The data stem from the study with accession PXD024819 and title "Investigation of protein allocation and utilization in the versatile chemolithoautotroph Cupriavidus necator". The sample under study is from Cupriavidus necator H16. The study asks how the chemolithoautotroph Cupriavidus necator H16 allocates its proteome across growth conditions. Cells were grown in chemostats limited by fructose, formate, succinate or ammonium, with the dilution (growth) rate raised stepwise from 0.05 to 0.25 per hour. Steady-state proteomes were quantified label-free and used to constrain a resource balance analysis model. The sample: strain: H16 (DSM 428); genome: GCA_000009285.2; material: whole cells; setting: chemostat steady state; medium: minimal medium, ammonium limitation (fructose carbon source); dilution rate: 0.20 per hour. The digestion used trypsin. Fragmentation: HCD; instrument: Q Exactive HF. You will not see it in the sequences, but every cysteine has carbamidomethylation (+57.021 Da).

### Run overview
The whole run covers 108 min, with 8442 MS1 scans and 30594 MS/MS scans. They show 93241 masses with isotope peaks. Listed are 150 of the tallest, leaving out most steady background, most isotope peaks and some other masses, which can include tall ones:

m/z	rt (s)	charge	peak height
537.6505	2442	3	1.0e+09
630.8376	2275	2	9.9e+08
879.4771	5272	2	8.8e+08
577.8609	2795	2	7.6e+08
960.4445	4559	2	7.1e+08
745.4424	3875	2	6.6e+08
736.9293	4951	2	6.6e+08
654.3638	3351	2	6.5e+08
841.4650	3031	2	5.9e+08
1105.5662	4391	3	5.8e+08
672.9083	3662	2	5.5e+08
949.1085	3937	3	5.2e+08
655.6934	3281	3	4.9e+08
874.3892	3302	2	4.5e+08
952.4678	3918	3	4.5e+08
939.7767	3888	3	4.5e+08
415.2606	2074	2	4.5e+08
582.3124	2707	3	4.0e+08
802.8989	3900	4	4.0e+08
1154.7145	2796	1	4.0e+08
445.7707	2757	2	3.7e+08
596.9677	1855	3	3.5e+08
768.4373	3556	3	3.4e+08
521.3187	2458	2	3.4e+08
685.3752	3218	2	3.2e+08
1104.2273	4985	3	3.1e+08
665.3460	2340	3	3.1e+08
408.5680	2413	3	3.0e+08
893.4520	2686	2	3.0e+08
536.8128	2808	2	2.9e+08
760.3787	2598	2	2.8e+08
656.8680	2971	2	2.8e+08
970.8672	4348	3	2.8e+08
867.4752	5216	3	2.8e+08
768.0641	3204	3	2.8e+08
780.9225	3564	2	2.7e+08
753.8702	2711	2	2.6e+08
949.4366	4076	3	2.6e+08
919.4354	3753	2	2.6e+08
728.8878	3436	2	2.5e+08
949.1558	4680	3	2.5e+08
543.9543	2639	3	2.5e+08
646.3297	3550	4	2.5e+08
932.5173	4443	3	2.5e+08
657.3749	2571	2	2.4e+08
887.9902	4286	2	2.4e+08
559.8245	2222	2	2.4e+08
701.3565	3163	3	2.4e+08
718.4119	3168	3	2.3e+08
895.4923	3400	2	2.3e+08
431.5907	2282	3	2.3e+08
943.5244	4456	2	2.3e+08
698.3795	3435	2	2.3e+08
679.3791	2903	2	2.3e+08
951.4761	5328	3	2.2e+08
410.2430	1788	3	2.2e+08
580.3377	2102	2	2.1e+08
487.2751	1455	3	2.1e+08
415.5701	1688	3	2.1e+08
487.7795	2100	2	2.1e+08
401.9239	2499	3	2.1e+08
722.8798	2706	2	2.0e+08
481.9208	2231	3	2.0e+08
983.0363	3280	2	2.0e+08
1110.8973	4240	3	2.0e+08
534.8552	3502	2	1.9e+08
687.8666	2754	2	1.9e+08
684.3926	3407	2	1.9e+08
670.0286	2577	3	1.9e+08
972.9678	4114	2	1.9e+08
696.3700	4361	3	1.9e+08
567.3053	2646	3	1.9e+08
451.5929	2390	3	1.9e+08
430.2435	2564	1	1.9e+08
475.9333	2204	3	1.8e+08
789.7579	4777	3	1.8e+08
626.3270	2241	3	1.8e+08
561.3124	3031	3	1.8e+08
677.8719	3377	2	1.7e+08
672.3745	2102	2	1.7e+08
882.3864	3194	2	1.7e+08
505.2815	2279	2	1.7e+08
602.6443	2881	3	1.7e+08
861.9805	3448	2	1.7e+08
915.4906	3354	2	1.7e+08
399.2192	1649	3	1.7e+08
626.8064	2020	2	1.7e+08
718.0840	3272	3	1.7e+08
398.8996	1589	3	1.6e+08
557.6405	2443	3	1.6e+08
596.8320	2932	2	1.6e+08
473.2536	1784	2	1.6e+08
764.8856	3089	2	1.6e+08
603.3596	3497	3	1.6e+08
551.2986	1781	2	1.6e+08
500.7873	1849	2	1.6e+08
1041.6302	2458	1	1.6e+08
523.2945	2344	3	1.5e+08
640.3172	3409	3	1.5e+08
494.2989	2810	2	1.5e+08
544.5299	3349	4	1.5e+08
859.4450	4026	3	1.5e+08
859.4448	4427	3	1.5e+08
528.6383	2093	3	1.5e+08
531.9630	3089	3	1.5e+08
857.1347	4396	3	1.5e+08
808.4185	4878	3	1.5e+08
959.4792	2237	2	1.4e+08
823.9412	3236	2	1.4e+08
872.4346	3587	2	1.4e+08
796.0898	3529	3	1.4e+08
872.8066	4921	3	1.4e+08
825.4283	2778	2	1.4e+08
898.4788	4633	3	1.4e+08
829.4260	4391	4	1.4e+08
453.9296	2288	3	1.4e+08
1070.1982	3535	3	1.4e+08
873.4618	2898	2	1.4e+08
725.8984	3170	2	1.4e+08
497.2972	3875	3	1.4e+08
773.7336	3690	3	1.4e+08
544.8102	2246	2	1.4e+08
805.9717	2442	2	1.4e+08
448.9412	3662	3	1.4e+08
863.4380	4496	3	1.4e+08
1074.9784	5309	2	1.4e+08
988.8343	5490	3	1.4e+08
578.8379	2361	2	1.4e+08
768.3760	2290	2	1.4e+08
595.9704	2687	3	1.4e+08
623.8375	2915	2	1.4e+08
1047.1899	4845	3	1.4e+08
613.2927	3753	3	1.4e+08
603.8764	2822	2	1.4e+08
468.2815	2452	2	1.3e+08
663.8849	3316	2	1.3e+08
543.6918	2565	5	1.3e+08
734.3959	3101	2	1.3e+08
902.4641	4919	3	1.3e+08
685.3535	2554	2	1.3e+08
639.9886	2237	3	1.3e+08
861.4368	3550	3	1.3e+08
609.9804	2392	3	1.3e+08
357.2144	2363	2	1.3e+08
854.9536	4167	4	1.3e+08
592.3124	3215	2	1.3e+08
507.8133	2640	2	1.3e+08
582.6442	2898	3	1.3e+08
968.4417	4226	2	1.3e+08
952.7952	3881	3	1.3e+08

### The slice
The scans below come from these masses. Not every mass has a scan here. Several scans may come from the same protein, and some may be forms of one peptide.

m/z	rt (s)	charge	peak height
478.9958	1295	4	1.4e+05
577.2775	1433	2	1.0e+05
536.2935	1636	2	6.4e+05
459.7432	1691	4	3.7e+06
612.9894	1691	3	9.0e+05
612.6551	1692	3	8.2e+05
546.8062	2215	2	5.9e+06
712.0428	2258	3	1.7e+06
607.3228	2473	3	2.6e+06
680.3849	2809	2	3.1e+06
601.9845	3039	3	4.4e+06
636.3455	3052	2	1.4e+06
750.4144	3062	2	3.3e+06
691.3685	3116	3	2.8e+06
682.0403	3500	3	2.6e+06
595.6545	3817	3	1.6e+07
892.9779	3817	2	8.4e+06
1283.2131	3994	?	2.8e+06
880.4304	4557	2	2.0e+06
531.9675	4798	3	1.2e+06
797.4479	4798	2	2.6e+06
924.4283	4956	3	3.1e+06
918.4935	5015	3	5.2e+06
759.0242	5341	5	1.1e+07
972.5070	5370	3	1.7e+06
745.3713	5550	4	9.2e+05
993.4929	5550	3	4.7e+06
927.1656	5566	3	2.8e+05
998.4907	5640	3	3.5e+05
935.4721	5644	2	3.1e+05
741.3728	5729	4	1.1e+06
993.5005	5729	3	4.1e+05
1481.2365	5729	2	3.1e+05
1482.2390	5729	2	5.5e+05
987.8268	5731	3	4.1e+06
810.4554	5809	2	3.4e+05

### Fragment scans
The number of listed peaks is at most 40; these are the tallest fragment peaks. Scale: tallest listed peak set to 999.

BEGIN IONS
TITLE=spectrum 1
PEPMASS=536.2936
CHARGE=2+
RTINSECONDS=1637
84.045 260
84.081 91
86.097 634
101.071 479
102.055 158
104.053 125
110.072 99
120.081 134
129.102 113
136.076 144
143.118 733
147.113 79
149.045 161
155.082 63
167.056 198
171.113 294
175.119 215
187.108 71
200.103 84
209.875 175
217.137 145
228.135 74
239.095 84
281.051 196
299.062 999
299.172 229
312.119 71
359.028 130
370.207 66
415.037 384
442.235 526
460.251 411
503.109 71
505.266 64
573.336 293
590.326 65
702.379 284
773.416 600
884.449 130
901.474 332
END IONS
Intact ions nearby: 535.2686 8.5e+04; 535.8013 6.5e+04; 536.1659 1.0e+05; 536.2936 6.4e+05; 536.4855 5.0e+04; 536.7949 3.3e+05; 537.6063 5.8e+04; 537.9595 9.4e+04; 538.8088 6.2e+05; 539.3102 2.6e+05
Peptide: AVQAELGVER
ID confidence: almost certain
Explained peaks:
| m/z | ion |
|---|---|
| 143.118 | a2 |
| 86.097 | imm. L/I |
| 773.416 | y7 |
| 101.071 | imm. Q |
| 460.251 | y4 |
| 901.474 | y8 |
| 171.113 | b2 |
| 573.336 | y5 |
| 702.379 | y6 |
| 84.045 | imm. E-H2O |
| 299.172 | b3 |
| 175.119 | y1 |
| 102.055 | imm. E |
| 884.449 | y8-NH3 |
| 200.103 | int. QA |
| 228.135 | int. VQ |
| 370.207 | b4 |

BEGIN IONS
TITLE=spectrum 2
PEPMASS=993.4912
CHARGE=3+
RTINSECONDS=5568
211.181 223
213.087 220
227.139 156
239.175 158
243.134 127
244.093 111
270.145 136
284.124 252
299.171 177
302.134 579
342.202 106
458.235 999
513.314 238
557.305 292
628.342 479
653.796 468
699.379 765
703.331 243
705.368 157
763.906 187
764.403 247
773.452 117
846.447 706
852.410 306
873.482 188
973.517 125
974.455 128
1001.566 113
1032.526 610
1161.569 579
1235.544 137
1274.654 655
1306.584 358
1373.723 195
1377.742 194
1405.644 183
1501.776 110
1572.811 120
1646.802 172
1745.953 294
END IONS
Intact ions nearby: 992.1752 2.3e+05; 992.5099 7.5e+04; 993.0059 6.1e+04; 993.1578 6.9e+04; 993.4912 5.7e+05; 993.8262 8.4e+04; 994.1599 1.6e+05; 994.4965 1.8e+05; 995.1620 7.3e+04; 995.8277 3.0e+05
Peptide: LLDTSDM(+15.99)TVDQAVAQVLEWFAAVRPDA with an M+1 precursor
ID confidence: almost certain
Explained peaks:
| m/z | ion |
|---|---|
| 458.235 | y4 |
| 699.379 | y7 |
| 846.447 | y8 |
| 1274.654 | y11 |
| 1032.526 | y9 |
| 1161.569 | y10 |
| 302.134 | y3 |
| 628.342 | y6 |
| 1306.584 | b12 |
| 557.305 | y5 |
| 284.124 | y3-H2O |
| 213.087 | int. PD |
| 1373.723 | y12 |
| 1405.644 | b13 |
| 299.171 | int. QAV |
| 1235.544 | b11 |
| 974.455 | b9-H2O |
| 243.134 | int. LE |
| 1572.811 | y14 |
| 244.093 | int. DQ |
| 1501.776 | y13 |
| 342.202 | b3 |

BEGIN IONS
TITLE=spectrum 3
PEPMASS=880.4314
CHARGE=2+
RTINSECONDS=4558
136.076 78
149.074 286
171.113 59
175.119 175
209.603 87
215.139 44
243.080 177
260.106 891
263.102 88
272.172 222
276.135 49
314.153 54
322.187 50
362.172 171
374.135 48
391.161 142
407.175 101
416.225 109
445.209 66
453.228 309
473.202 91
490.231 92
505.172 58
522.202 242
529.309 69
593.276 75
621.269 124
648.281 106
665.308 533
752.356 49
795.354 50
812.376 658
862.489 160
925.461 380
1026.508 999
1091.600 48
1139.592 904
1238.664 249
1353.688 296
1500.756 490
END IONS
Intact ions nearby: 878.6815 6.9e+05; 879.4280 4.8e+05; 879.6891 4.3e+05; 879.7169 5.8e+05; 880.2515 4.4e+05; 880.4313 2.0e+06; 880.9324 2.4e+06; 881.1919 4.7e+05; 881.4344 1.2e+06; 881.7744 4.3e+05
Peptide: MQFDVITLFPDMFR
ID confidence: almost certain
Explained peaks:
| m/z | ion |
|---|---|
| 1026.508 | y8 |
| 1139.592 | y9 |
| 260.106 | b2 |
| 812.376 | y6 |
| 665.308 | y5 |
| 1500.756 | y12 |
| 925.461 | y7 |
| 453.228 | y3 |
| 1353.688 | y11 |
| 1238.664 | y10 |
| 522.202 | b4 |
| 243.080 | b2-NH3 |
| 175.119 | y1 |
| 362.172 | int. FDV |
| 391.161 | int. QFD |
| 621.269 | b5 |
| 648.281 | y5-NH3 |
| 407.175 | b3 |
| 490.231 | int. QFDV |
| 263.102 | int. FD |
| 593.276 | a5 |
| 505.172 | b4-NH3 |
| 322.187 | y2 |
| 795.354 | y6-NH3 |
| 276.135 | int. QF |
| 215.139 | int. IT |

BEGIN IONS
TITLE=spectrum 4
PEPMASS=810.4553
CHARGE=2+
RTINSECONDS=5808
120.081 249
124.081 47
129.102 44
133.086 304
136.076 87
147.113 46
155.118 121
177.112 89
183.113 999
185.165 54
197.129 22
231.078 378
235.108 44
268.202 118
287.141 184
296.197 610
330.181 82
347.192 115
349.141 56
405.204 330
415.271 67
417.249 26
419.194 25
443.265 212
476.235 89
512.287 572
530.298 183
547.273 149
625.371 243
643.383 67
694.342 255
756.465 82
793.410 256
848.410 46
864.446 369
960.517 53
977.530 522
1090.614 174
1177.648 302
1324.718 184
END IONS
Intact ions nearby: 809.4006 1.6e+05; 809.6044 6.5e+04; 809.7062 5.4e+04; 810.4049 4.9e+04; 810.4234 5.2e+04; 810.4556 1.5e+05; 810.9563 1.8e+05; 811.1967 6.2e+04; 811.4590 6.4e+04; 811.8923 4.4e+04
Peptide: (+26.02)-VGIFSILAVFAEAEK
ID confidence: highly likely
Explained peaks:
| m/z | ion |
|---|---|
| 183.113 | b2 |
| 296.197 | b3 |
| 512.287 | b5-H2O |
| 977.530 | y9 |
| 864.446 | y8 |
| 1177.648 | y11 |
| 793.410 | y7 |
| 694.342 | y6 |
| 120.081 | imm. F |
| 625.371 | b6-H2O |
| 443.265 | b4 |
| 1324.718 | y12 |
| 530.298 | b5 |
| 1090.614 | y10 |
| 547.273 | y5 |
| 155.118 | a2 |
| 268.202 | a3 |
| 347.192 | y3 |
| 476.235 | y4 |
| 756.465 | b7 |
| 415.271 | a4 |
| 643.383 | b6 |
| 147.113 | y1 |
| 129.102 | y1-H2O |
| 235.108 | int. FS |
| 419.194 | int. FAEA |

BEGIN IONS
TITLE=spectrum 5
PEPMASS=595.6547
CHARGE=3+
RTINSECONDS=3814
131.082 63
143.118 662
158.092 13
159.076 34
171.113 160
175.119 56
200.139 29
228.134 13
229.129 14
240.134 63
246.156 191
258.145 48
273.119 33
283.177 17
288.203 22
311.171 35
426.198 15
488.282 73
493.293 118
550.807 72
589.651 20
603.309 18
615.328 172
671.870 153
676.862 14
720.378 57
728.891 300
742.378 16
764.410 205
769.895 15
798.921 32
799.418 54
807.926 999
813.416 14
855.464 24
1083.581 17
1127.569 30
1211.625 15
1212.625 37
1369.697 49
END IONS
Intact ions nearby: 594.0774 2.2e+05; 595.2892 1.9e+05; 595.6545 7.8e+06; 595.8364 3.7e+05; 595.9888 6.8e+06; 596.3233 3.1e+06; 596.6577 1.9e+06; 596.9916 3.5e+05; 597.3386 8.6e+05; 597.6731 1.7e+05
Peptide: GISANIEDLLRDLEAR
ID confidence: almost certain
Explained peaks:
| m/z | ion |
|---|---|
| 807.926 | y14++ |
| 143.118 | a2 |
| 728.891 | y12++ |
| 764.410 | y13++ |
| 246.156 | y2 |
| 615.328 | y10++ |
| 171.113 | b2 |
| 671.870 | y11++ |
| 493.293 | y8++ |
| 488.282 | y4 |
| 550.807 | y9++ |
| 240.134 | b3-H2O |
| 131.082 | int. SA-CO |
| 720.378 | y12-NH3++ |
| 175.119 | y1 |
| 799.418 | y14-NH3++ |
| 258.145 | b3 |
| 1212.625 | y10-NH3 |
| 311.171 | b4-H2O |
| 159.076 | int. SA |
| 273.119 | int. SAN |
| 798.921 | y14-H2O++ |
| 200.139 | int. NI-CO |
| 855.464 | y7-NH3 |
| 589.651 | parent-H2O+++ |
| 603.309 | y5 |
| 1083.581 | y9-NH3 |
| 742.378 | y6-NH3 |
| 426.198 | b5-NH3 |
| 229.129 | y2-NH3 |
| 228.134 | int. NI |
| 158.092 | y1-NH3 |

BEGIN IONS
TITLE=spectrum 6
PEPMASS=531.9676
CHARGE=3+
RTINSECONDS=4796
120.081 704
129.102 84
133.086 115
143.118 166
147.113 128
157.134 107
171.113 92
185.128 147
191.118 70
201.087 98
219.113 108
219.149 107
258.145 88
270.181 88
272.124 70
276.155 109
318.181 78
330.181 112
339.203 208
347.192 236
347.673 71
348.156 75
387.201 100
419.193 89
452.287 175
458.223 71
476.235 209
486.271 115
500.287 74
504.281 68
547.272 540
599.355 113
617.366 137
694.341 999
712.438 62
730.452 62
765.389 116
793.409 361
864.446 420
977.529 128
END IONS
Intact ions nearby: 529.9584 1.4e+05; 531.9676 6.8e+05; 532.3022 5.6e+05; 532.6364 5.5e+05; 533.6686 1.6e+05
Compared with scan 4, the neutral mass is about 26.02 Da lighter. Shared peaks include that scan's y1, y3, y4, y5, y6, y7, y8 and y9. Moved by the same mass: scan 4's b3 to 270.181, b5 to 504.281, b6 to 617.366, b7 to 730.452.
Peptide: VGIFSILAVFAEAEK
ID confidence: almost certain
Explained peaks:
| m/z | ion |
|---|---|
| 694.341 | y6 |
| 120.081 | imm. F |
| 547.272 | y5 |
| 864.446 | y8 |
| 793.409 | y7 |
| 347.192 | y3 |
| 476.235 | y4 |
| 143.118 | int. GI-CO |
| 185.128 | int. LA |
| 617.366 | b6 |
| 147.113 | y1 |
| 977.529 | y9 |
| 486.271 | b5-H2O |
| 599.355 | b6-H2O |
| 276.155 | y2 |
| 219.113 | int. FA |
| 157.134 | int. LA-CO |
| 201.087 | int. AE |
| 171.113 | int. GI |
| 419.193 | int. FAEA |
| 270.181 | b3 |
| 258.145 | y2-H2O |
| 129.102 | a2 |
| 318.181 | int. GIF |
| 348.156 | int. FAE |
| 347.673 | y6++ |
| 458.223 | y4-H2O |
| 191.118 | int. FA-CO |
| 272.124 | int. AEA |
| 504.281 | b5 |
| 712.438 | b7-H2O |
| 730.452 | b7 |

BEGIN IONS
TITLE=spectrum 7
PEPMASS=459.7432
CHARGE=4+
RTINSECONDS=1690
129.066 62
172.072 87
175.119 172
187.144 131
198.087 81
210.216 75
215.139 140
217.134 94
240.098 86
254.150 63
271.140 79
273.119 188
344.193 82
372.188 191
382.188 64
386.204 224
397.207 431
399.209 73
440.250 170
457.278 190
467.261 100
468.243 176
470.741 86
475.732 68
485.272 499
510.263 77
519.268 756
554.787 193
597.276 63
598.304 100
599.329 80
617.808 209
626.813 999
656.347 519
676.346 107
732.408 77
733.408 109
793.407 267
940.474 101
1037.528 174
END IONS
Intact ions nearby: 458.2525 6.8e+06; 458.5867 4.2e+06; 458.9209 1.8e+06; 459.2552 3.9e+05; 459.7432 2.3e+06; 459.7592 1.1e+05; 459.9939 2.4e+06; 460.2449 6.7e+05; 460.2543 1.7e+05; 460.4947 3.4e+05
Peptide: LTGNVVGSAPFHGSISHR
ID confidence: almost certain
Explained peaks:
| m/z | ion |
|---|---|
| 626.813 | y12++ |
| 519.268 | y9++ |
| 656.347 | y6 |
| 485.272 | b5 |
| 397.207 | y7++ |
| 793.407 | y7 |
| 386.204 | b4 |
| 617.808 | y12-H2O++ |
| 554.787 | y10++ |
| 372.188 | int. TGNV |
| 457.278 | a5 |
| 273.119 | int. TGN |
| 468.243 | b5-NH3 |
| 1037.528 | y9 |
| 175.119 | y1 |
| 215.139 | b2 |
| 187.144 | a2 |
| 676.346 | y13++ |
| 940.474 | y8 |
| 467.261 | b5-H2O |
| 598.304 | y11++ |
| 172.072 | int. GN |
| 470.741 | y8++ |
| 599.329 | y5 |
| 271.140 | int. GNV |
| 510.263 | y9-H2O++ |
| 399.209 | y3 |
| 382.188 | int. PFH |
| 254.150 | b3-H2O |

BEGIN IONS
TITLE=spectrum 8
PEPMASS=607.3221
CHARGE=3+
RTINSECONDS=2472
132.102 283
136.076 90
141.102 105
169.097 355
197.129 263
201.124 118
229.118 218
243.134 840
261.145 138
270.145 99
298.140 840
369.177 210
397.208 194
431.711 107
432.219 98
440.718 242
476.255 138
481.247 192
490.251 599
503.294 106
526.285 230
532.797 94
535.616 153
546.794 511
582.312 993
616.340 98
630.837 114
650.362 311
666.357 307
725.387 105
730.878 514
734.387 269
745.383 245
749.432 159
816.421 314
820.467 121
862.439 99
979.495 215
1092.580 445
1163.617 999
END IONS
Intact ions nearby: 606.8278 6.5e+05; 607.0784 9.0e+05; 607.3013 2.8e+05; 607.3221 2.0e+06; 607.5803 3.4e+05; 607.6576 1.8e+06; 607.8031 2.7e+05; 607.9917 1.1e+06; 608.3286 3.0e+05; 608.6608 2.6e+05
Peptide: VAERHDATVIAPAEVEL
ID confidence: almost certain
Explained peaks:
| m/z | ion |
|---|---|
| 1163.617 | b11 |
| 582.312 | b11++ |
| 243.134 | y2-H2O |
| 298.140 | int. PAE |
| 490.251 | b9++ |
| 730.878 | b14++ |
| 546.794 | b10++ |
| 1092.580 | b10 |
| 169.097 | int. AP |
| 816.421 | y15-H2O++ |
| 666.357 | b13++ |
| 132.102 | y1 |
| 440.718 | b8++ |
| 229.118 | int. EV |
| 979.495 | b9 |
| 369.177 | int. APAE |
| 397.208 | int. PAEV |
| 481.247 | b9-H2O++ |
| 261.145 | y2 |
| 201.124 | int. TV |
| 630.837 | b12++ |
| 431.711 | b8-H2O++ |
| 141.102 | int. AP-CO |

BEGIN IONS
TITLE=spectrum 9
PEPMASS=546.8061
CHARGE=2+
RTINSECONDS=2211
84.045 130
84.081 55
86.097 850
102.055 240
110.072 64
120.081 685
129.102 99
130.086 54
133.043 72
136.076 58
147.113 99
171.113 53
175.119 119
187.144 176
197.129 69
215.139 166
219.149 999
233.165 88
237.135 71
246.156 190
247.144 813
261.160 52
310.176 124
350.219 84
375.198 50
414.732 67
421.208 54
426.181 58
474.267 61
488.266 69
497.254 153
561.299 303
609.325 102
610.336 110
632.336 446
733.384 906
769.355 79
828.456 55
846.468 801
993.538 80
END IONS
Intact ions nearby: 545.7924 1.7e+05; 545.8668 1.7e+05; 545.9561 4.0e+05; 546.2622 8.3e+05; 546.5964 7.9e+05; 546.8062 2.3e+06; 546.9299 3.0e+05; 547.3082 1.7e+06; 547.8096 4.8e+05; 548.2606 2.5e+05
Peptide: VFLTASVEAR
ID confidence: almost certain
Explained peaks:
| m/z | ion |
|---|---|
| 219.149 | a2 |
| 733.384 | y7 |
| 86.097 | imm. L/I |
| 247.144 | b2 |
| 846.468 | y8 |
| 120.081 | imm. F |
| 632.336 | y6 |
| 561.299 | y5 |
| 102.055 | imm. E |
| 246.156 | y2 |
| 187.144 | int. LT-CO |
| 215.139 | int. LT |
| 84.045 | imm. E-H2O |
| 175.119 | y1 |
| 233.165 | int. FL-CO |
| 993.538 | y9 |
| 488.266 | y9-H2O++ |
| 197.129 | int. LT-H2O |
| 414.732 | y8-H2O++ |
| 474.267 | y4 |
| 828.456 | y8-H2O |
| 261.160 | int. FL |
| 375.198 | y3 |
Apparently also in the isolation window: VHIM(+15.99)LEECGLEYK (3+), giving y1 147.113, b2 237.135, y2 310.176, b3 350.219, b4 497.254, y5 609.325, b5 610.336, y6 769.355

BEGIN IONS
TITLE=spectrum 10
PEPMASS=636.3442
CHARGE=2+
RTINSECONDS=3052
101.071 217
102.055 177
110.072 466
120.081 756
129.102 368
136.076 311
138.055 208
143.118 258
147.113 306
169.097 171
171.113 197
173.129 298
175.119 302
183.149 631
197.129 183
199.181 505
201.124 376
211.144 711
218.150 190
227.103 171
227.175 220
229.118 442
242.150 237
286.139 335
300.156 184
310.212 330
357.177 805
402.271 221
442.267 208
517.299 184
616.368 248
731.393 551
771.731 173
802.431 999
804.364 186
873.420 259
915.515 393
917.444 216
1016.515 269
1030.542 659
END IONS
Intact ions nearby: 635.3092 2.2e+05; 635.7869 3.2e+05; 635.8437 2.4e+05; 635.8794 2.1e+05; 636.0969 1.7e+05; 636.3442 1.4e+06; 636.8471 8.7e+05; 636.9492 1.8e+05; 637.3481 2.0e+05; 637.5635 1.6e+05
Peptide: AGIDLADVDALAK
ID confidence: almost certain
Explained peaks:
| m/z | ion |
|---|---|
| 802.431 | y8 |
| 357.177 | b4 |
| 1030.542 | y10 |
| 731.393 | y7 |
| 915.515 | y9 |
| 201.124 | y2-NH3 |
| 129.102 | y1-H2O |
| 286.139 | int. GID |
| 147.113 | y1 |
| 616.368 | y6 |
| 242.150 | b3 |
| 402.271 | y4 |
| 101.071 | a2 |
| 218.150 | y2 |
| 517.299 | y5 |
| 300.156 | int. DLA |

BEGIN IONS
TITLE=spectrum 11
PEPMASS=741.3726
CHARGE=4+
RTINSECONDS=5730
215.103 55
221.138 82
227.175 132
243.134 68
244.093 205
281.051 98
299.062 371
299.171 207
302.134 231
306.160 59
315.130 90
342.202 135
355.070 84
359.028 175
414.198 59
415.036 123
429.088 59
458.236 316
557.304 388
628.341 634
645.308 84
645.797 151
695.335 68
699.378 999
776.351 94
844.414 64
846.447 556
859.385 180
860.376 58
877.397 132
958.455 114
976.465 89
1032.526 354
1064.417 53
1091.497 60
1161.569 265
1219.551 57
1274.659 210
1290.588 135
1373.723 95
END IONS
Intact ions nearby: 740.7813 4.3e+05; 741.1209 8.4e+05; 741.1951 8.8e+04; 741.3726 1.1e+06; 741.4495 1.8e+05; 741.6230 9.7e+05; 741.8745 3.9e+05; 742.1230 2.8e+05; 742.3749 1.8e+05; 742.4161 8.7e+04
Peptide: LLDTSDMTVDQAVAQVLEWFAAVRPDA with an M+1 precursor
ID confidence: almost certain
Explained peaks:
| m/z | ion |
|---|---|
| 699.378 | y7 |
| 628.341 | y6 |
| 846.447 | y8 |
| 557.304 | y5 |
| 1032.526 | y9 |
| 458.236 | y4 |
| 1161.569 | y10 |
| 302.134 | y3 |
| 1274.659 | y11 |
| 299.171 | int. QAV |
| 244.093 | int. DQ |
| 859.385 | b8-H2O |
| 1290.588 | b12 |
| 342.202 | b3 |
| 877.397 | b8 |
| 227.175 | b2 |
| 958.455 | b9-H2O |
| 1373.723 | y12 |
| 776.351 | b7 |
| 315.130 | int. DQA |
| 976.465 | b9 |
| 645.308 | b6 |
| 243.134 | int. LE |
| 1091.497 | b10 |
| 414.198 | int. VDQA |
| 306.160 | y6-NH3++ |
| 1219.551 | b11 |
| 215.103 | int. VD |

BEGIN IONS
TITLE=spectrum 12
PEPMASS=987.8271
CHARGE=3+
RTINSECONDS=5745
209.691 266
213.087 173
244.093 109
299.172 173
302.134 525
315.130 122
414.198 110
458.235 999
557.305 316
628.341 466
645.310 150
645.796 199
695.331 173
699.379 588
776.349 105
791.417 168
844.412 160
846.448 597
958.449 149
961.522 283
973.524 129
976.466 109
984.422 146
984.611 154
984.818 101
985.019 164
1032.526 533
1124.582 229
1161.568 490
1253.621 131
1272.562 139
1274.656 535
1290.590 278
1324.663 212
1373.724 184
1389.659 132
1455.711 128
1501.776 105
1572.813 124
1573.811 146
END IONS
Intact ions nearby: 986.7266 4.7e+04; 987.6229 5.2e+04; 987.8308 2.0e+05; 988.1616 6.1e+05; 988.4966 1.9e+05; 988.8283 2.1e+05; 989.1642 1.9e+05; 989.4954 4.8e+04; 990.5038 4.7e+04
Peptide: LLDTSDMTVDQAVAQVLEWFAAVRPDA
ID confidence: almost certain
Explained peaks:
| m/z | ion |
|---|---|
| 458.235 | y4 |
| 846.448 | y8 |
| 699.379 | y7 |
| 1274.656 | y11 |
| 1032.526 | y9 |
| 302.134 | y3 |
| 1161.568 | y10 |
| 628.341 | y6 |
| 557.305 | y5 |
| 1290.590 | b12 |
| 1373.724 | y12 |
| 213.087 | int. PD |
| 299.172 | int. QAV |
| 645.310 | b6 |
| 958.449 | b9-H2O |
| 1573.811 | y14 M+1 |
| 1389.659 | b13 |
| 1572.813 | y14 |
| 315.130 | int. DQA |
| 414.198 | int. VDQA |
| 976.466 | b9 |
| 244.093 | int. DQ |
| 1501.776 | y13 |
| 776.349 | b7 |

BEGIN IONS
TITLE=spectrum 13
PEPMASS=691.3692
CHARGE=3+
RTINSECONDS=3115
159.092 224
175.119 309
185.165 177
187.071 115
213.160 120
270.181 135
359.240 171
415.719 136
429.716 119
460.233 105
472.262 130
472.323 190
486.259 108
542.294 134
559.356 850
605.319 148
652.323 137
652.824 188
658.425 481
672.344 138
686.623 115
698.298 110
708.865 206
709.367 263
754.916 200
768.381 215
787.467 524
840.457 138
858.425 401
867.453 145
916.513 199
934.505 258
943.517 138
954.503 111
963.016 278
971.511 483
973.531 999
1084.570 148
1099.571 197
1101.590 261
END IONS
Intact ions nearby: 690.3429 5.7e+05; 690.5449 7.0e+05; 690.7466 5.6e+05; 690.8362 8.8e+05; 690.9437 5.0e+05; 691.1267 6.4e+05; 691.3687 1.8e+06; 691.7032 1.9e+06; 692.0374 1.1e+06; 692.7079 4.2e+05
Peptide: FGPDRVWLQGEEVSLAIR
ID confidence: almost certain
Explained peaks:
| m/z | ion |
|---|---|
| 973.531 | y9 |
| 559.356 | y5 |
| 787.467 | y7 |
| 971.511 | b8 |
| 658.425 | y6 |
| 858.425 | b7 |
| 175.119 | y1 |
| 963.016 | y17++ |
| 1101.590 | y10 |
| 934.505 | y16++ |
| 159.092 | imm. W |
| 916.513 | y8 |
| 1099.571 | b9 |
| 472.323 | y4 |
| 359.240 | y3 |
| 1084.570 | y10-NH3 |
| 943.517 | a8 |
| 672.344 | b6 |
| 542.294 | y10-H2O++ |
| 429.716 | b7++ |
| 187.071 | int. GE |
| 954.503 | y17-NH3++ |
| 486.259 | b8++ |

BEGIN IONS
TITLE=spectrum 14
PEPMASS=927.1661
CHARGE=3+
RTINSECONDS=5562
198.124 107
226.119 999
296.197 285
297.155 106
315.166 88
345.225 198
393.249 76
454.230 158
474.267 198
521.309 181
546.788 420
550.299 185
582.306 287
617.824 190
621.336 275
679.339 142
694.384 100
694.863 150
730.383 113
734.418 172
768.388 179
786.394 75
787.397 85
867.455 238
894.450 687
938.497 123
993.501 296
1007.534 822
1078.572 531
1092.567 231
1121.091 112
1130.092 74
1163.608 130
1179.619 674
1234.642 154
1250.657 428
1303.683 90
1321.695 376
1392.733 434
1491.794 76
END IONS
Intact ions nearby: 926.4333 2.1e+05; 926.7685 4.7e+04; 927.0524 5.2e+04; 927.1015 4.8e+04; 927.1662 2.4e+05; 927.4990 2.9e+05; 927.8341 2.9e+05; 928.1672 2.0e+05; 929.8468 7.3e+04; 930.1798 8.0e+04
Peptide: (+26.02)-VGIPQPGGLESLNVAAATAICLFEAVR
ID confidence: more likely than not
Explained peaks:
| m/z | ion |
|---|---|
| 226.119 | int. PQ |
| 1007.534 | y8 |
| 894.450 | y7 |
| 1179.619 | y10 |
| 1078.572 | y9 |
| 1392.733 | y13 |
| 1250.657 | y11 |
| 1321.695 | y12 |
| 296.197 | b3 |
| 621.336 | y5 |
| 345.225 | y3 |
| 474.267 | y4 |
| 550.299 | int. PQPGGL |
| 521.309 | b5 |
| 734.418 | y6 |
| 454.230 | int. PGGLE |
| 1121.091 | y22-H2O++ |
| 198.124 | int. PQ-CO |
| 297.155 | int. SLN-H2O |
| 1303.683 | y12-H2O |
| 315.166 | int. SLN |
| 393.249 | b4 |
| 1491.794 | y14 |
| 1130.092 | y22++ |

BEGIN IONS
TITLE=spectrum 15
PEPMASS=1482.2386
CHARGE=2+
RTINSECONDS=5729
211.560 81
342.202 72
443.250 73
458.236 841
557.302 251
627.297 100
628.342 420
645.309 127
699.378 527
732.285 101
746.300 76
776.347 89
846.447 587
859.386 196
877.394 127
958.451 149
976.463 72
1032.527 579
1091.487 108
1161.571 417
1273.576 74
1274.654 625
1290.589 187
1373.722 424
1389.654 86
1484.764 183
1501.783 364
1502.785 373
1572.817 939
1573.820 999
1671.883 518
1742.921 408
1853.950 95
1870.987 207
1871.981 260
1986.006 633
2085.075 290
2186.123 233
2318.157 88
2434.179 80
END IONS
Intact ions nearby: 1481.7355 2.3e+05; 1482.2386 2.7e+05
Peptide: LLDTSDMTVDQAVAQVLEWFAAVRPDA with an M+2 precursor
ID confidence: almost certain
Explained peaks:
| m/z | ion |
|---|---|
| 1573.820 | y14 M+1 |
| 1572.817 | y14 |
| 458.236 | y4 |
| 1986.006 | y18 |
| 1274.654 | y11 |
| 846.447 | y8 |
| 1032.527 | y9 |
| 699.378 | y7 |
| 1671.883 | y15 |
| 1373.722 | y12 |
| 628.342 | y6 |
| 1161.571 | y10 |
| 1742.921 | y16 |
| 1502.785 | y13 M+1 |
| 1501.783 | y13 |
| 2085.075 | y19 |
| 1871.981 | y17 M+1 |
| 557.302 | y5 |
| 2186.123 | y20 |
| 1870.987 | y17 |
| 859.386 | b8-H2O |
| 1290.589 | b12 |
| 1484.764 | y13-NH3 |
| 958.451 | b9-H2O |
| 645.309 | b6 |
| 877.394 | b8 |
| 1091.487 | b10 |
| 627.297 | b6-H2O |
| 1853.950 | y17-NH3 |
| 776.347 | b7 |
| 1389.654 | b13 |
| 443.250 | b4 |
| 976.463 | b9 |
| 342.202 | b3 |

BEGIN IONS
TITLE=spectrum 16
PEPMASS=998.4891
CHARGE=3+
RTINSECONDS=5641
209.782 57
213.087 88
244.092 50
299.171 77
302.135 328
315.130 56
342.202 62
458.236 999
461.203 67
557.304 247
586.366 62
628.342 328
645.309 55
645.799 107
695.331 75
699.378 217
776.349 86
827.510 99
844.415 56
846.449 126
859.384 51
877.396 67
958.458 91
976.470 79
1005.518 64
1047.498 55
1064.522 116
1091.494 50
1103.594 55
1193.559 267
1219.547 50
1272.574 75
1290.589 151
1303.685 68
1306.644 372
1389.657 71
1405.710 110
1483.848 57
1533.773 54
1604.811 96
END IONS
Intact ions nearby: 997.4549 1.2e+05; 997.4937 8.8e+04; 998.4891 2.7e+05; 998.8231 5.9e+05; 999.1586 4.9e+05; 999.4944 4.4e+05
Compared with scan 12, this peptide measures about 31.99 Da heavier. Recurring here: that scan's b12, b13, y3, y4, y5, y6, y7 and y8. Moved by the same mass: that scan's y9 to 1064.522, y10 to 1193.559, y11 to 1306.644, y12 to 1405.710, y13 to 1533.773.
Peptide: LLDTSDMTVDQAVAQVLEW(+31.99)FAAVRPDA
ID confidence: highly likely
Explained peaks:
| m/z | ion |
|---|---|
| 458.236 | y4 |
| 1306.644 | y11 |
| 302.135 | y3 |
| 628.342 | y6 |
| 1193.559 | y10 |
| 557.304 | y5 |
| 699.378 | y7 |
| 1290.589 | b12 |
| 846.449 | y8 |
| 1064.522 | y9 |
| 1405.710 | y12 |
| 1604.811 | y14 |
| 958.458 | b9-H2O |
| 213.087 | int. PD |
| 776.349 | b7 |
| 976.470 | b9 |
| 299.171 | int. QAV |
| 1272.574 | b12-H2O |
| 1389.657 | b13 |
| 461.203 | int. LEW(+31.99) |
| 877.396 | b8 |
| 342.202 | b3 |
| 315.130 | int. DQA |
| 645.309 | b6 |
| 1047.498 | y9-NH3 |
| 1533.773 | y13 |
| 859.384 | b8-H2O |
| 1219.547 | b11 |
| 1091.494 | b10 |
| 244.092 | int. DQ |

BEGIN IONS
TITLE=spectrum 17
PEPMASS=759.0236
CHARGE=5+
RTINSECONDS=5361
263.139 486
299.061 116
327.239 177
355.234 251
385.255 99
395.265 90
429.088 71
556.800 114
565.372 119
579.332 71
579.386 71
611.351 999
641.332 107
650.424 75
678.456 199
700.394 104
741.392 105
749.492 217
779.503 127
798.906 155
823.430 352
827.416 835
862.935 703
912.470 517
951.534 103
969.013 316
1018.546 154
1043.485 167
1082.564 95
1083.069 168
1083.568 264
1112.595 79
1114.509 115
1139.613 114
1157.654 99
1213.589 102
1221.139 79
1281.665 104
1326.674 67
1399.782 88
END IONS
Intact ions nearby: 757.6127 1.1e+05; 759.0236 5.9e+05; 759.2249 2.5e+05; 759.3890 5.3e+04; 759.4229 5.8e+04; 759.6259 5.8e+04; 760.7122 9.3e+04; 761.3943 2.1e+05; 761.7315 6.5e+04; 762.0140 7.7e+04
Peptide: no peptide assigned

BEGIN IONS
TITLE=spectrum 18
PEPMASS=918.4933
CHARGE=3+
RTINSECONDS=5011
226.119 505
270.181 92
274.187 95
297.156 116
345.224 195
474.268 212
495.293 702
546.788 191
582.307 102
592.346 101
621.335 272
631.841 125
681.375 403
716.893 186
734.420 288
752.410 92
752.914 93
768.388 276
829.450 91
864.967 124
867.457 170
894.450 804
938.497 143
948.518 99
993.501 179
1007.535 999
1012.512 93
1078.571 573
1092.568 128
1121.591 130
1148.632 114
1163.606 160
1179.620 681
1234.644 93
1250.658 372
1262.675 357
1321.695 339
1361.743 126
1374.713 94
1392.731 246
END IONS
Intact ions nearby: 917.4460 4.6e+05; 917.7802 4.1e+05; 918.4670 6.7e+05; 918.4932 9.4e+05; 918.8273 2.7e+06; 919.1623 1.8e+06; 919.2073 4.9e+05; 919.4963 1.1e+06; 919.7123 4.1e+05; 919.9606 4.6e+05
Peptide: VGIPQPGGLESLNVAAATAICLFEAVR
ID confidence: almost certain
Explained peaks:
| m/z | ion |
|---|---|
| 1007.535 | y8 |
| 894.450 | y7 |
| 495.293 | b5 |
| 1179.620 | y10 |
| 1078.571 | y9 |
| 226.119 | int. PQ |
| 1250.658 | y11 |
| 1262.675 | b13 |
| 1321.695 | y12 |
| 734.420 | y6 |
| 621.335 | y5 |
| 1392.731 | y13 |
| 474.268 | y4 |
| 345.224 | y3 |
| 1121.591 | y22-NH3++ |
| 1361.743 | b14 |
| 1148.632 | b12 |
| 592.346 | b6 |
| 948.518 | b10 |
| 274.187 | y2 |
| 1374.713 | y13-H2O |
| 270.181 | b3 |

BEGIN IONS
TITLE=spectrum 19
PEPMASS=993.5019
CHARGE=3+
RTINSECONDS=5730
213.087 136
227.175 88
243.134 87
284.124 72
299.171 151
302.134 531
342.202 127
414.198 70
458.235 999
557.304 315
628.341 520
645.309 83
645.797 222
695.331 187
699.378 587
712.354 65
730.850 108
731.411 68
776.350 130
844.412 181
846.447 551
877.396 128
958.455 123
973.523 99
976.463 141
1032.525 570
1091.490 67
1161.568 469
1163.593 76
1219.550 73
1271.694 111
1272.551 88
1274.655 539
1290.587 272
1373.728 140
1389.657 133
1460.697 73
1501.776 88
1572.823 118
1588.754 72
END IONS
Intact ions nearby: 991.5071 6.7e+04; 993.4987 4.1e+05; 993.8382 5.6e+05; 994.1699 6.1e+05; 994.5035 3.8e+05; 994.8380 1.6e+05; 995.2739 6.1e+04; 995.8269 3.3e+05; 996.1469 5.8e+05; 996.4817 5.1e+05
Peptide: LLDTSDMTVDQAVAQVLEW(+15.99)FAAVRPDA with an M+1 precursor
ID confidence: highly likely
Explained peaks:
| m/z | ion |
|---|---|
| 458.235 | y4 |
| 699.378 | y7 |
| 846.447 | y8 |
| 302.134 | y3 |
| 628.341 | y6 |
| 557.304 | y5 |
| 1290.587 | b12 |
| 299.171 | int. QAV |
| 976.463 | b9 |
| 213.087 | int. PD |
| 1389.657 | b13 |
| 776.350 | b7 |
| 877.396 | b8 |
| 342.202 | b3 |
| 958.455 | b9-H2O |
| 227.175 | b2 |
| 243.134 | int. LE |
| 645.309 | b6 |
| 1460.697 | b14 |
| 1219.550 | b11 |
| 1588.754 | b15 |
| 284.124 | y3-H2O |
| 414.198 | int. VDQA |
| 1091.490 | b10 |

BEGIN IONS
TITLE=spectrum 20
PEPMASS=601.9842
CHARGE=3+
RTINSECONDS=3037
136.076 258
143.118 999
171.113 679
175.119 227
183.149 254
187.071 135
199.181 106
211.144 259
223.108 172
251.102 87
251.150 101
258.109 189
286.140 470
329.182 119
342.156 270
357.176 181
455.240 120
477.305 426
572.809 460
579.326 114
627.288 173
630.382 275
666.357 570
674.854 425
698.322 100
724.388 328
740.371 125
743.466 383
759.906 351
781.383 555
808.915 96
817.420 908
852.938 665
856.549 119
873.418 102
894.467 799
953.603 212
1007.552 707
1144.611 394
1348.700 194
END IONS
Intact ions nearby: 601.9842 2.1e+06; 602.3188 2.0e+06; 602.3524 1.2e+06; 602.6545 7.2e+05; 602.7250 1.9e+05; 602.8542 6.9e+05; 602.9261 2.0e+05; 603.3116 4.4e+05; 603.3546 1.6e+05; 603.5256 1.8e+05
Peptide: VADAVGFHLLDSGALYR
ID confidence: almost certain
Explained peaks:
| m/z | ion |
|---|---|
| 143.118 | a2 |
| 817.420 | y15++ |
| 894.467 | y8 |
| 1007.552 | y9 |
| 171.113 | b2 |
| 852.938 | y16++ |
| 666.357 | y6 |
| 781.383 | y7 |
| 286.140 | b3 |
| 572.809 | y10++ |
| 674.854 | y12++ |
| 1144.611 | y10 |
| 759.906 | y14++ |
| 724.388 | y13++ |
| 342.156 | int. GFH |
| 136.076 | imm. Y |
| 175.119 | y1 |
| 1348.700 | y12 |
| 258.109 | int. ADA |
| 357.176 | b4 |
| 187.071 | int. AD |
| 455.240 | int. GFHL |
| 329.182 | a4 |
| 579.326 | y5 |
| 251.150 | int. HL |
| 808.915 | y15-NH3++ |

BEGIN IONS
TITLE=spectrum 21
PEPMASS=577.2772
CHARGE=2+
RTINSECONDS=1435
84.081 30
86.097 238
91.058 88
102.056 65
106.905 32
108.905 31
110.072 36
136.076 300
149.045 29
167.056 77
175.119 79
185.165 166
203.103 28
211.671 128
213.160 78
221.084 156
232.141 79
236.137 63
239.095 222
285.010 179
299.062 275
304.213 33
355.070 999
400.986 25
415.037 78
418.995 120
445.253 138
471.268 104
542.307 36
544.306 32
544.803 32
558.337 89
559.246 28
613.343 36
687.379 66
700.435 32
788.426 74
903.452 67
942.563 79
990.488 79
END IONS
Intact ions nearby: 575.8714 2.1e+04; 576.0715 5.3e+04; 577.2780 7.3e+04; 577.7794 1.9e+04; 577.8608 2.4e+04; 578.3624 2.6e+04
Peptide: YSDTEIGAAAR
ID confidence: almost certain
Explained peaks:
| m/z | ion |
|---|---|
| 136.076 | imm. Y |
| 86.097 | imm. L/I |
| 445.253 | y5 |
| 558.337 | y6 |
| 175.119 | y1 |
| 990.488 | y10 |
| 788.426 | y8 |
| 903.452 | y9 |
| 687.379 | y7 |
| 102.056 | imm. E |

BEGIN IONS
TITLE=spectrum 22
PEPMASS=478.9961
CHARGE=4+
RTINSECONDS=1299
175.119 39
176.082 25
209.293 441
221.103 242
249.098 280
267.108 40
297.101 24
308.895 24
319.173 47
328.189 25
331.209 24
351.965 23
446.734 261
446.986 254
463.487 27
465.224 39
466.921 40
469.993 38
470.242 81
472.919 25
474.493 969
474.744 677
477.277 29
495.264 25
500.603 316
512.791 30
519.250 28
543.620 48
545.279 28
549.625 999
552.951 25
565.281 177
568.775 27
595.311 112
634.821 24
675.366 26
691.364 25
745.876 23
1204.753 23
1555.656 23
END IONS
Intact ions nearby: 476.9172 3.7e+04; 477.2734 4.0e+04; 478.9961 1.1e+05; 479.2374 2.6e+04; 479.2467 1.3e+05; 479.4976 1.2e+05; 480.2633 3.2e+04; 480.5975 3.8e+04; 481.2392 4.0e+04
Peptide: EHFTIRPVREEAEGSR
ID confidence: highly likely
Explained peaks:
| m/z | ion |
|---|---|
| 549.625 | y14+++ |
| 474.493 | parent-H2O++++ |
| 474.744 | parent-NH3++++ |
| 500.603 | y13+++ |
| 249.098 | b2-H2O |
| 446.734 | y15++++ |
| 446.986 | y15++++ M+1 |
| 565.281 | y10++ |
| 595.311 | y15+++ |
| 319.173 | y3 |
| 267.108 | b2 |
| 466.921 | y12+++ |
| 175.119 | y1 |
| 519.250 | y5 |
| 691.364 | y12-NH3++ |
| 634.821 | y11-NH3++ |

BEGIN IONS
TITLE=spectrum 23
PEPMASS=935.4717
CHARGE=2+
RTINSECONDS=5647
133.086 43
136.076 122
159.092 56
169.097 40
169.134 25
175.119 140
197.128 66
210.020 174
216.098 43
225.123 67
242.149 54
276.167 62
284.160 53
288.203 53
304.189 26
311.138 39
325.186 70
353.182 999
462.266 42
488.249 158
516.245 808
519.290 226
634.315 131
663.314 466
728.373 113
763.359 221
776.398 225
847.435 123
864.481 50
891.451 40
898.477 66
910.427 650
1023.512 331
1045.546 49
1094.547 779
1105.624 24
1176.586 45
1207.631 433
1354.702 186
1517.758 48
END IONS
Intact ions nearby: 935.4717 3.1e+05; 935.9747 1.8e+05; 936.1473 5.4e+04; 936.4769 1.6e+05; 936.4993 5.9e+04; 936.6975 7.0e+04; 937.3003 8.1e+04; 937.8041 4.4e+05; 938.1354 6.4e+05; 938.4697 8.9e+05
Peptide: (-17.03)-QIQYFIALFEDGSVTR
ID confidence: almost certain
Explained peaks:
| m/z | ion |
|---|---|
| 353.182 | b3 |
| 516.245 | b4 |
| 1094.547 | y10 |
| 910.427 | y8 |
| 663.314 | b5 |
| 1207.631 | y11 |
| 1023.512 | y9 |
| 519.290 | y5 |
| 776.398 | b6 |
| 763.359 | y7 |
| 1354.702 | y12 |
| 488.249 | a4 |
| 175.119 | y1 |
| 634.315 | y6 |
| 847.435 | b7 |
| 136.076 | imm. Y |
| 325.186 | a3 |
| 225.123 | b2 |
| 197.128 | a2 |
| 276.167 | y2 |
| 242.149 | int. IQ |
| 1517.758 | y13 |
| 462.266 | y4 |
| 311.138 | int. YF |

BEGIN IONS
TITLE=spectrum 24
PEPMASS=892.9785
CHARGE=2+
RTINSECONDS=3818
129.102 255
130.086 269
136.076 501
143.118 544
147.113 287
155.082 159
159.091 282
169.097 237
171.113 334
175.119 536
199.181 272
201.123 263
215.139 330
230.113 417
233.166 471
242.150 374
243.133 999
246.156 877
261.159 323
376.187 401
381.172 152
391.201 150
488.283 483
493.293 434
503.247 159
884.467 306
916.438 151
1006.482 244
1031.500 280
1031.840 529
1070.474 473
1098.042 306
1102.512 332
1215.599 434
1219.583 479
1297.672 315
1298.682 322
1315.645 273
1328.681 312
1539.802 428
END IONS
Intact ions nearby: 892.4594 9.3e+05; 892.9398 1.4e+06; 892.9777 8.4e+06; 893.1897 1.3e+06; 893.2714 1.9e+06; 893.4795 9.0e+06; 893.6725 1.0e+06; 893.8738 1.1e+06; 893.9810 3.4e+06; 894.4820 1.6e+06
Same neutral mass as scan 5, in a different charge state and at about the same time. Shared peaks include scan 5's b2, y1, y2, y4 and y8++.
Peptide: GISANIEDLLRDLEAR
ID confidence: highly likely
Explained peaks:
| m/z | ion |
|---|---|
| 246.156 | y2 |
| 143.118 | a2 |
| 175.119 | y1 |
| 488.283 | y4 |
| 493.293 | y8++ |
| 1539.802 | b14 |
| 171.113 | b2 |
| 1298.682 | b12 M+1 |
| 1297.672 | b12 |
| 884.467 | parent-NH3++ |

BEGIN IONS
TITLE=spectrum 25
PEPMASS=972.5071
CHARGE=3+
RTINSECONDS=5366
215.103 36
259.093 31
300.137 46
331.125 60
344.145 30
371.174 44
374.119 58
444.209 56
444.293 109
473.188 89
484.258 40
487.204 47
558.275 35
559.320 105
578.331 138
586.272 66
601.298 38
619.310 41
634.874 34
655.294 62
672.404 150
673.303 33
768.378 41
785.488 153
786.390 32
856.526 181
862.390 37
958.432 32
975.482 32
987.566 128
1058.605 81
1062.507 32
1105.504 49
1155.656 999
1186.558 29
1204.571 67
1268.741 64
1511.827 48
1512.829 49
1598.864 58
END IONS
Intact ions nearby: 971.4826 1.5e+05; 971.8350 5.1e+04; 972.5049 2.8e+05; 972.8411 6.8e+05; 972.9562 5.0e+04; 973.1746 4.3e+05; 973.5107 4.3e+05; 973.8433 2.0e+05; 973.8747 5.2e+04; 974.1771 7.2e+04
Peptide: VDEEISLGDFVLSGGELPAMALIDAVVR
ID confidence: almost certain
Explained peaks:
| m/z | ion |
|---|---|
| 1155.656 | y11 |
| 856.526 | y8 |
| 785.488 | y7 |
| 672.404 | y6 |
| 578.331 | y11++ |
| 987.566 | y9 |
| 444.293 | y4 |
| 559.320 | y5 |
| 473.188 | b4 |
| 1058.605 | y10 |
| 1204.571 | b11 |
| 586.272 | b5 |
| 1268.741 | y12 |
| 655.294 | b6-H2O |
| 331.125 | int. SGGE |
| 374.119 | int. DEE |
| 1598.864 | y16 |
| 1105.504 | b10 |
| 1512.829 | y15 M+1 |
| 1511.827 | y15 |
| 487.204 | int. DEEI |
| 300.137 | int. PAM |
| 371.174 | int. PAMA |
| 768.378 | b7-H2O |
| 484.258 | int. PAMAL |
| 215.103 | b2 |
| 558.275 | a5 |
| 634.874 | y12++ |
| 673.303 | b6 |
| 786.390 | b7 |
| 958.432 | b9 |
| 259.093 | int. EE |
| 344.145 | b3 |
| 1186.558 | b11-H2O |

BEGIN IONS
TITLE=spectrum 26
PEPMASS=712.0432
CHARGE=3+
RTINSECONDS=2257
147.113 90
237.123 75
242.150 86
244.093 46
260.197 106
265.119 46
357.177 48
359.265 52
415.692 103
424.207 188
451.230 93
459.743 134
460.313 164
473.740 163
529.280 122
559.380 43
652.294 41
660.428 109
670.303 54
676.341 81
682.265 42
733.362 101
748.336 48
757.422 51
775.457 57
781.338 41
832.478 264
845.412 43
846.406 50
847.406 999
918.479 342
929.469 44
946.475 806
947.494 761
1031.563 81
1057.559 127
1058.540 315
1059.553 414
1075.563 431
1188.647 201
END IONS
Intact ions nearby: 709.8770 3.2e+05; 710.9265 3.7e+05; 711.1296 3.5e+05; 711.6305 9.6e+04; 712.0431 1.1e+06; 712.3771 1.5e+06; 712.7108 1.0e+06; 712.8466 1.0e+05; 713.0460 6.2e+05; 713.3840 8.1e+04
Peptide: VYRDAAGNVLQDGDTVTVIK
ID confidence: almost certain
Explained peaks:
| m/z | ion |
|---|---|
| 847.406 | b8 |
| 946.475 | b9 |
| 1075.563 | y10 |
| 1059.553 | b10 |
| 918.479 | a9 |
| 1058.540 | y10-NH3 |
| 832.478 | y8 |
| 1188.647 | y11 |
| 424.207 | b8++ |
| 460.313 | y4 |
| 473.740 | b9++ |
| 1057.559 | y10-H2O |
| 529.280 | y10-H2O++ |
| 660.428 | y6 |
| 260.197 | y2 |
| 415.692 | b8-NH3++ |
| 733.362 | b7 |
| 147.113 | y1 |
| 242.150 | int. LQ |
| 676.341 | b6 |
| 1031.563 | a10 |
| 775.457 | y7 |
| 359.265 | y3 |
| 357.177 | int. LQD |
| 244.093 | int. QD |
| 559.380 | y5 |

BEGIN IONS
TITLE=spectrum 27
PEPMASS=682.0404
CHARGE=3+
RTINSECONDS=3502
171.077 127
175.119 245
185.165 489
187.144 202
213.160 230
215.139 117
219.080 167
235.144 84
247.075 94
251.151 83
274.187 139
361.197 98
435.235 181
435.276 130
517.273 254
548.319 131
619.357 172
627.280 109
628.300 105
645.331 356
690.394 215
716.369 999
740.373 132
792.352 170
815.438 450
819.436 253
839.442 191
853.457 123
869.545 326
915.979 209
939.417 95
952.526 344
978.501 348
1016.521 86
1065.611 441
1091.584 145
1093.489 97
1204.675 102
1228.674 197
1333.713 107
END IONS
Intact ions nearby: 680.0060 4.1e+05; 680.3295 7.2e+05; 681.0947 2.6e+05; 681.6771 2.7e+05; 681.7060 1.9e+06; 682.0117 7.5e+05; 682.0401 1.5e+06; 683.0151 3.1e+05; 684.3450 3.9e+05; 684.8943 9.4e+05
Peptide: IVFNVHELLYVAQNEVR with an M+1 precursor
ID confidence: almost certain
Explained peaks:
| m/z | ion |
|---|---|
| 716.369 | y6 |
| 185.165 | a2 |
| 815.438 | y7 |
| 1065.611 | b9 |
| 645.331 | y5 |
| 978.501 | y8 |
| 952.526 | b8 |
| 517.273 | y4 |
| 175.119 | y1 |
| 213.160 | b2 |
| 915.979 | y15++ |
| 1228.674 | b10 |
| 839.442 | b7 |
| 1091.584 | y9 |
| 274.187 | y2 |
| 1333.713 | y11 |
| 628.300 | y5-NH3 |
| 1204.675 | y10 |

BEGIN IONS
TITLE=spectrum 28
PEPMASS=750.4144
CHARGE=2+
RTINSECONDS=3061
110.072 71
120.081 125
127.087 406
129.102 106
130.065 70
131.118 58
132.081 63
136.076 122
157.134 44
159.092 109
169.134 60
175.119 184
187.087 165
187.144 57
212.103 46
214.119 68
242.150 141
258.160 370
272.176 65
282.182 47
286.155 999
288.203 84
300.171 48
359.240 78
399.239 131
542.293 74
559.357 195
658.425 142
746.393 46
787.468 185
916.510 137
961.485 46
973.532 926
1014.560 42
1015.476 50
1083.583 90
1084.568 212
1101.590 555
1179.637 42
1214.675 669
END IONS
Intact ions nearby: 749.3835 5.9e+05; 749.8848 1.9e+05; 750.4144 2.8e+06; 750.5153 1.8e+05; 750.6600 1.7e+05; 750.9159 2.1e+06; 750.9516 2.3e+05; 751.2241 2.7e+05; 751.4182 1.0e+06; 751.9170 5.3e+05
Compared with scan 13, the neutral mass is about 572.27 Da lighter. Recurring here: that scan's y1, y3, y5, y6, y7, y8, y9 and y10. Shifted by that mass: that scan's b7 to 286.155 (b2 here), b8 to 399.239 (b3 here).
Peptide: VWLQGEEVSLAIR
ID confidence: almost certain
Explained peaks:
| m/z | ion |
|---|---|
| 286.155 | b2 |
| 973.532 | y9 |
| 1214.675 | y11 |
| 1101.590 | y10 |
| 258.160 | a2 |
| 1084.568 | y10-NH3 |
| 559.357 | y5 |
| 787.468 | y7 |
| 175.119 | y1 |
| 658.425 | y6 |
| 242.150 | int. LQ |
| 916.510 | y8 |
| 399.239 | b3 |
| 159.092 | imm. W |
| 1083.583 | y10-H2O |
| 288.203 | y2 |
| 359.240 | y3 |
| 542.293 | y10-H2O++ |
| 272.176 | int. WL-CO |
| 300.171 | int. WL |

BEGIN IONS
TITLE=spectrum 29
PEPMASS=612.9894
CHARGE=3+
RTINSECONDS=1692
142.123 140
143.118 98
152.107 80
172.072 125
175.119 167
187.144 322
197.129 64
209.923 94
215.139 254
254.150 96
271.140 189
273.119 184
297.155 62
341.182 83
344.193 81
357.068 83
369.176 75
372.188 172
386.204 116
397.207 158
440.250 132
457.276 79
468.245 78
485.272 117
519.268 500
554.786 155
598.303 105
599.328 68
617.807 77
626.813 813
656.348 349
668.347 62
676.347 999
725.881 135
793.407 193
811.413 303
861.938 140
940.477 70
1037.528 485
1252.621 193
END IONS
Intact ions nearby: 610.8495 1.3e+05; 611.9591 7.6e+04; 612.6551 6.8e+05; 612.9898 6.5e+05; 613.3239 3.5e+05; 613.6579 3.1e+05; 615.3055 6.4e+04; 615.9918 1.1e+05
Peptide: LTGNVVGSAPFHGSISHR with an M+1 precursor
ID confidence: almost certain
Explained peaks:
| m/z | ion |
|---|---|
| 676.347 | y13++ |
| 626.813 | y12++ |
| 519.268 | y9++ |
| 1037.528 | y9 |
| 656.348 | y6 |
| 187.144 | a2 |
| 811.413 | y16++ |
| 215.139 | b2 |
| 1252.621 | y12 |
| 793.407 | y7 |
| 271.140 | int. GNV |
| 273.119 | int. TGN |
| 372.188 | int. TGNV |
| 175.119 | y1 |
| 397.207 | y7++ |
| 554.786 | y10++ |
| 861.938 | y17++ |
| 725.881 | y14++ |
| 172.072 | int. GN |
| 485.272 | b5 |
| 386.204 | b4 |
| 598.303 | y11++ |
| 254.150 | b3-H2O |
| 457.276 | a5 |
| 468.245 | b5-NH3 |
| 617.807 | y12-H2O++ |
| 369.176 | b4-NH3 |
| 940.477 | y8 |
| 599.328 | y5 |
| 197.129 | b2-H2O |

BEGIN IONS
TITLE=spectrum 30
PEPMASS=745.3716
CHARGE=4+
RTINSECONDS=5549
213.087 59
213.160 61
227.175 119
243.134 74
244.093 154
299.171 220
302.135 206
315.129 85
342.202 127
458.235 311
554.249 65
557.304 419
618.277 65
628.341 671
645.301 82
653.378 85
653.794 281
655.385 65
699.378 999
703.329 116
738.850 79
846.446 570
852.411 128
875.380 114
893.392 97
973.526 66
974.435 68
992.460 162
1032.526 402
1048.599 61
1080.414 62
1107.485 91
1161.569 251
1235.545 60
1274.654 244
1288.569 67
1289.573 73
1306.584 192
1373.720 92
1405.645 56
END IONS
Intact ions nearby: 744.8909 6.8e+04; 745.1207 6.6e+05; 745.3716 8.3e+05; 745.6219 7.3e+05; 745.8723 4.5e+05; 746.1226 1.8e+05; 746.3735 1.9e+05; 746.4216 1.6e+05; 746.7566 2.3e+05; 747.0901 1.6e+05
Peptide: LLDTSDM(+15.99)TVDQAVAQVLEWFAAVRPDA with an M+1 precursor
ID confidence: almost certain
Explained peaks:
| m/z | ion |
|---|---|
| 699.378 | y7 |
| 628.341 | y6 |
| 846.446 | y8 |
| 557.304 | y5 |
| 1032.526 | y9 |
| 458.235 | y4 |
| 1161.569 | y10 |
| 1274.654 | y11 |
| 299.171 | int. QAV |
| 302.135 | y3 |
| 1306.584 | b12 |
| 992.460 | b9 |
| 244.093 | int. DQ |
| 342.202 | b3 |
| 227.175 | b2 |
| 875.380 | b8-H2O |
| 893.392 | b8 |
| 1373.720 | y12 |
| 1107.485 | b10 |
| 315.129 | int. DQA |
| 243.134 | int. LE |
| 1289.573 | b12-H2O M+1 |
| 1288.569 | b12-H2O |
| 213.160 | int. VL |
| 1235.545 | b11 |
| 213.087 | int. PD |
| 1405.645 | b13 |

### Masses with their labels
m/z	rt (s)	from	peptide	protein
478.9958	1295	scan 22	EHFTIRPVREEAEGSR	DUF2760 domain-containing protein (Q0KB64)
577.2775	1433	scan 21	YSDTEIGAAAR	DUF2760 domain-containing protein (Q0KB64)
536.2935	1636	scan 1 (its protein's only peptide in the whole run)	AVQAELGVER	otnK (rests on one peptide)
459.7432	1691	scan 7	LTGNVVGSAPFHGSISHR	DUF2760 domain-containing protein (Q0KB64)
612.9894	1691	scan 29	LTGNVVGSAPFHGSISHR with an M+1 precursor	DUF2760 domain-containing protein (Q0KB64)
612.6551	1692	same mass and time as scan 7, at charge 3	LTGNVVGSAPFHGSISHR	DUF2760 domain-containing protein (Q0KB64)
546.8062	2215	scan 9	VFLTASVEAR	cmk
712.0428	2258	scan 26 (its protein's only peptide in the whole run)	VYRDAAGNVLQDGDTVTVIK	Alkylphosphonate uptake (Q0K2H5) (rests on one peptide)
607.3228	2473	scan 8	VAERHDATVIAPAEVEL	DUF2760 domain-containing protein (Q0KB64)
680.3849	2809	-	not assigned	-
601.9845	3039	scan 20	VADAVGFHLLDSGALYR	cmk
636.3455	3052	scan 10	AGIDLADVDALAK	cmk
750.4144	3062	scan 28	VWLQGEEVSLAIR	cmk
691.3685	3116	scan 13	FGPDRVWLQGEEVSLAIR	cmk
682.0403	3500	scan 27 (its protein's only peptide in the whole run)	IVFNVHELLYVAQNEVR with an M+1 precursor	3-hydroxyacyl-CoA dehydrogenase/enoyl-CoA hydratase family protein (Q0KEG0) (rests on one peptide)
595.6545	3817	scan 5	GISANIEDLLRDLEAR	cmk
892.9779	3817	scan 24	GISANIEDLLRDLEAR	cmk
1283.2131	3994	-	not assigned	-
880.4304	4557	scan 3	MQFDVITLFPDMFR	trmD
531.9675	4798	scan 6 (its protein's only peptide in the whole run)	VGIFSILAVFAEAEK	3-hydroxyacyl-CoA dehydrogenase/enoyl-CoA hydratase family protein (Q0KEG0) (rests on one peptide)
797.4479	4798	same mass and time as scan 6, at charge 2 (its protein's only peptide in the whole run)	VGIFSILAVFAEAEK	3-hydroxyacyl-CoA dehydrogenase/enoyl-CoA hydratase family protein (Q0KEG0) (rests on one peptide)
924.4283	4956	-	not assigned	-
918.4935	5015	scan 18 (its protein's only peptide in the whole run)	VGIPQPGGLESLNVAAATAICLFEAVR	RNA methyltransferase (Q0KA31) (rests on one peptide)
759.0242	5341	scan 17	not assigned	-
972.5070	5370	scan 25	VDEEISLGDFVLSGGELPAMALIDAVVR	trmD
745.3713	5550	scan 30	LLDTSDM(+15.99)TVDQAVAQVLEWFAAVRPDA with an M+1 precursor	cmk
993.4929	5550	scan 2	LLDTSDM(+15.99)TVDQAVAQVLEWFAAVRPDA with an M+1 precursor	cmk
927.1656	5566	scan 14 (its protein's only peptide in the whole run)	(+26.02)-VGIPQPGGLESLNVAAATAICLFEAVR (uncertain)	RNA methyltransferase (Q0KA31), if the peptide is right (rests on one peptide)
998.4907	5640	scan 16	LLDTSDMTVDQAVAQVLEW(+31.99)FAAVRPDA	cmk
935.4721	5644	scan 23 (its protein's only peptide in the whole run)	(-17.03)-QIQYFIALFEDGSVTR	LysR family transcriptional regulator (Q0KAZ2) (rests on one peptide)
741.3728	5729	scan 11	LLDTSDMTVDQAVAQVLEWFAAVRPDA with an M+1 precursor	cmk
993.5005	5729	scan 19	LLDTSDMTVDQAVAQVLEW(+15.99)FAAVRPDA with an M+1 precursor	cmk
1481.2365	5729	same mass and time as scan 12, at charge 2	LLDTSDMTVDQAVAQVLEWFAAVRPDA	cmk
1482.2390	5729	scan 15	LLDTSDMTVDQAVAQVLEWFAAVRPDA with an M+2 precursor	cmk
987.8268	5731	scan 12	LLDTSDMTVDQAVAQVLEWFAAVRPDA	cmk
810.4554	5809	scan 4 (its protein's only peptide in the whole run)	(+26.02)-VGIFSILAVFAEAEK	3-hydroxyacyl-CoA dehydrogenase/enoyl-CoA hydratase family protein (Q0KEG0) (rests on one peptide)

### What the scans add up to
- Scans 2, 5, 9, 10, 11, 12, 13, 15, 16, 19, 20, 24, 28 and 30: 7 peptides of Cytidylate kinase (cmk, Q0KDH7). These scans cover residues 24-40, 49-61, 70-87, 140-149, 161-176 and 196-222 of its 222 residues.
- Scans 3 and 25: 2 peptides of tRNA (guanine-N(1)-)-methyltransferase (trmD, Q0KD79). These scans cover residues 1-14 and 131-158 of its 260 residues.
- Scans 4, 6 and 27: 2 peptides of 3-hydroxyacyl-CoA dehydrogenase/enoyl-CoA hydratase family protein (H16_A0461, Q0KEG0). These scans cover residues 199-213 and 688-704 of its 807 residues.
- Scans 7, 8, 21, 22 and 29: 4 peptides of DUF2760 domain-containing protein (H16_A1625, Q0KB64). These scans cover residues 98-108, 120-135, 149-166 and 178-194 of its 194 residues.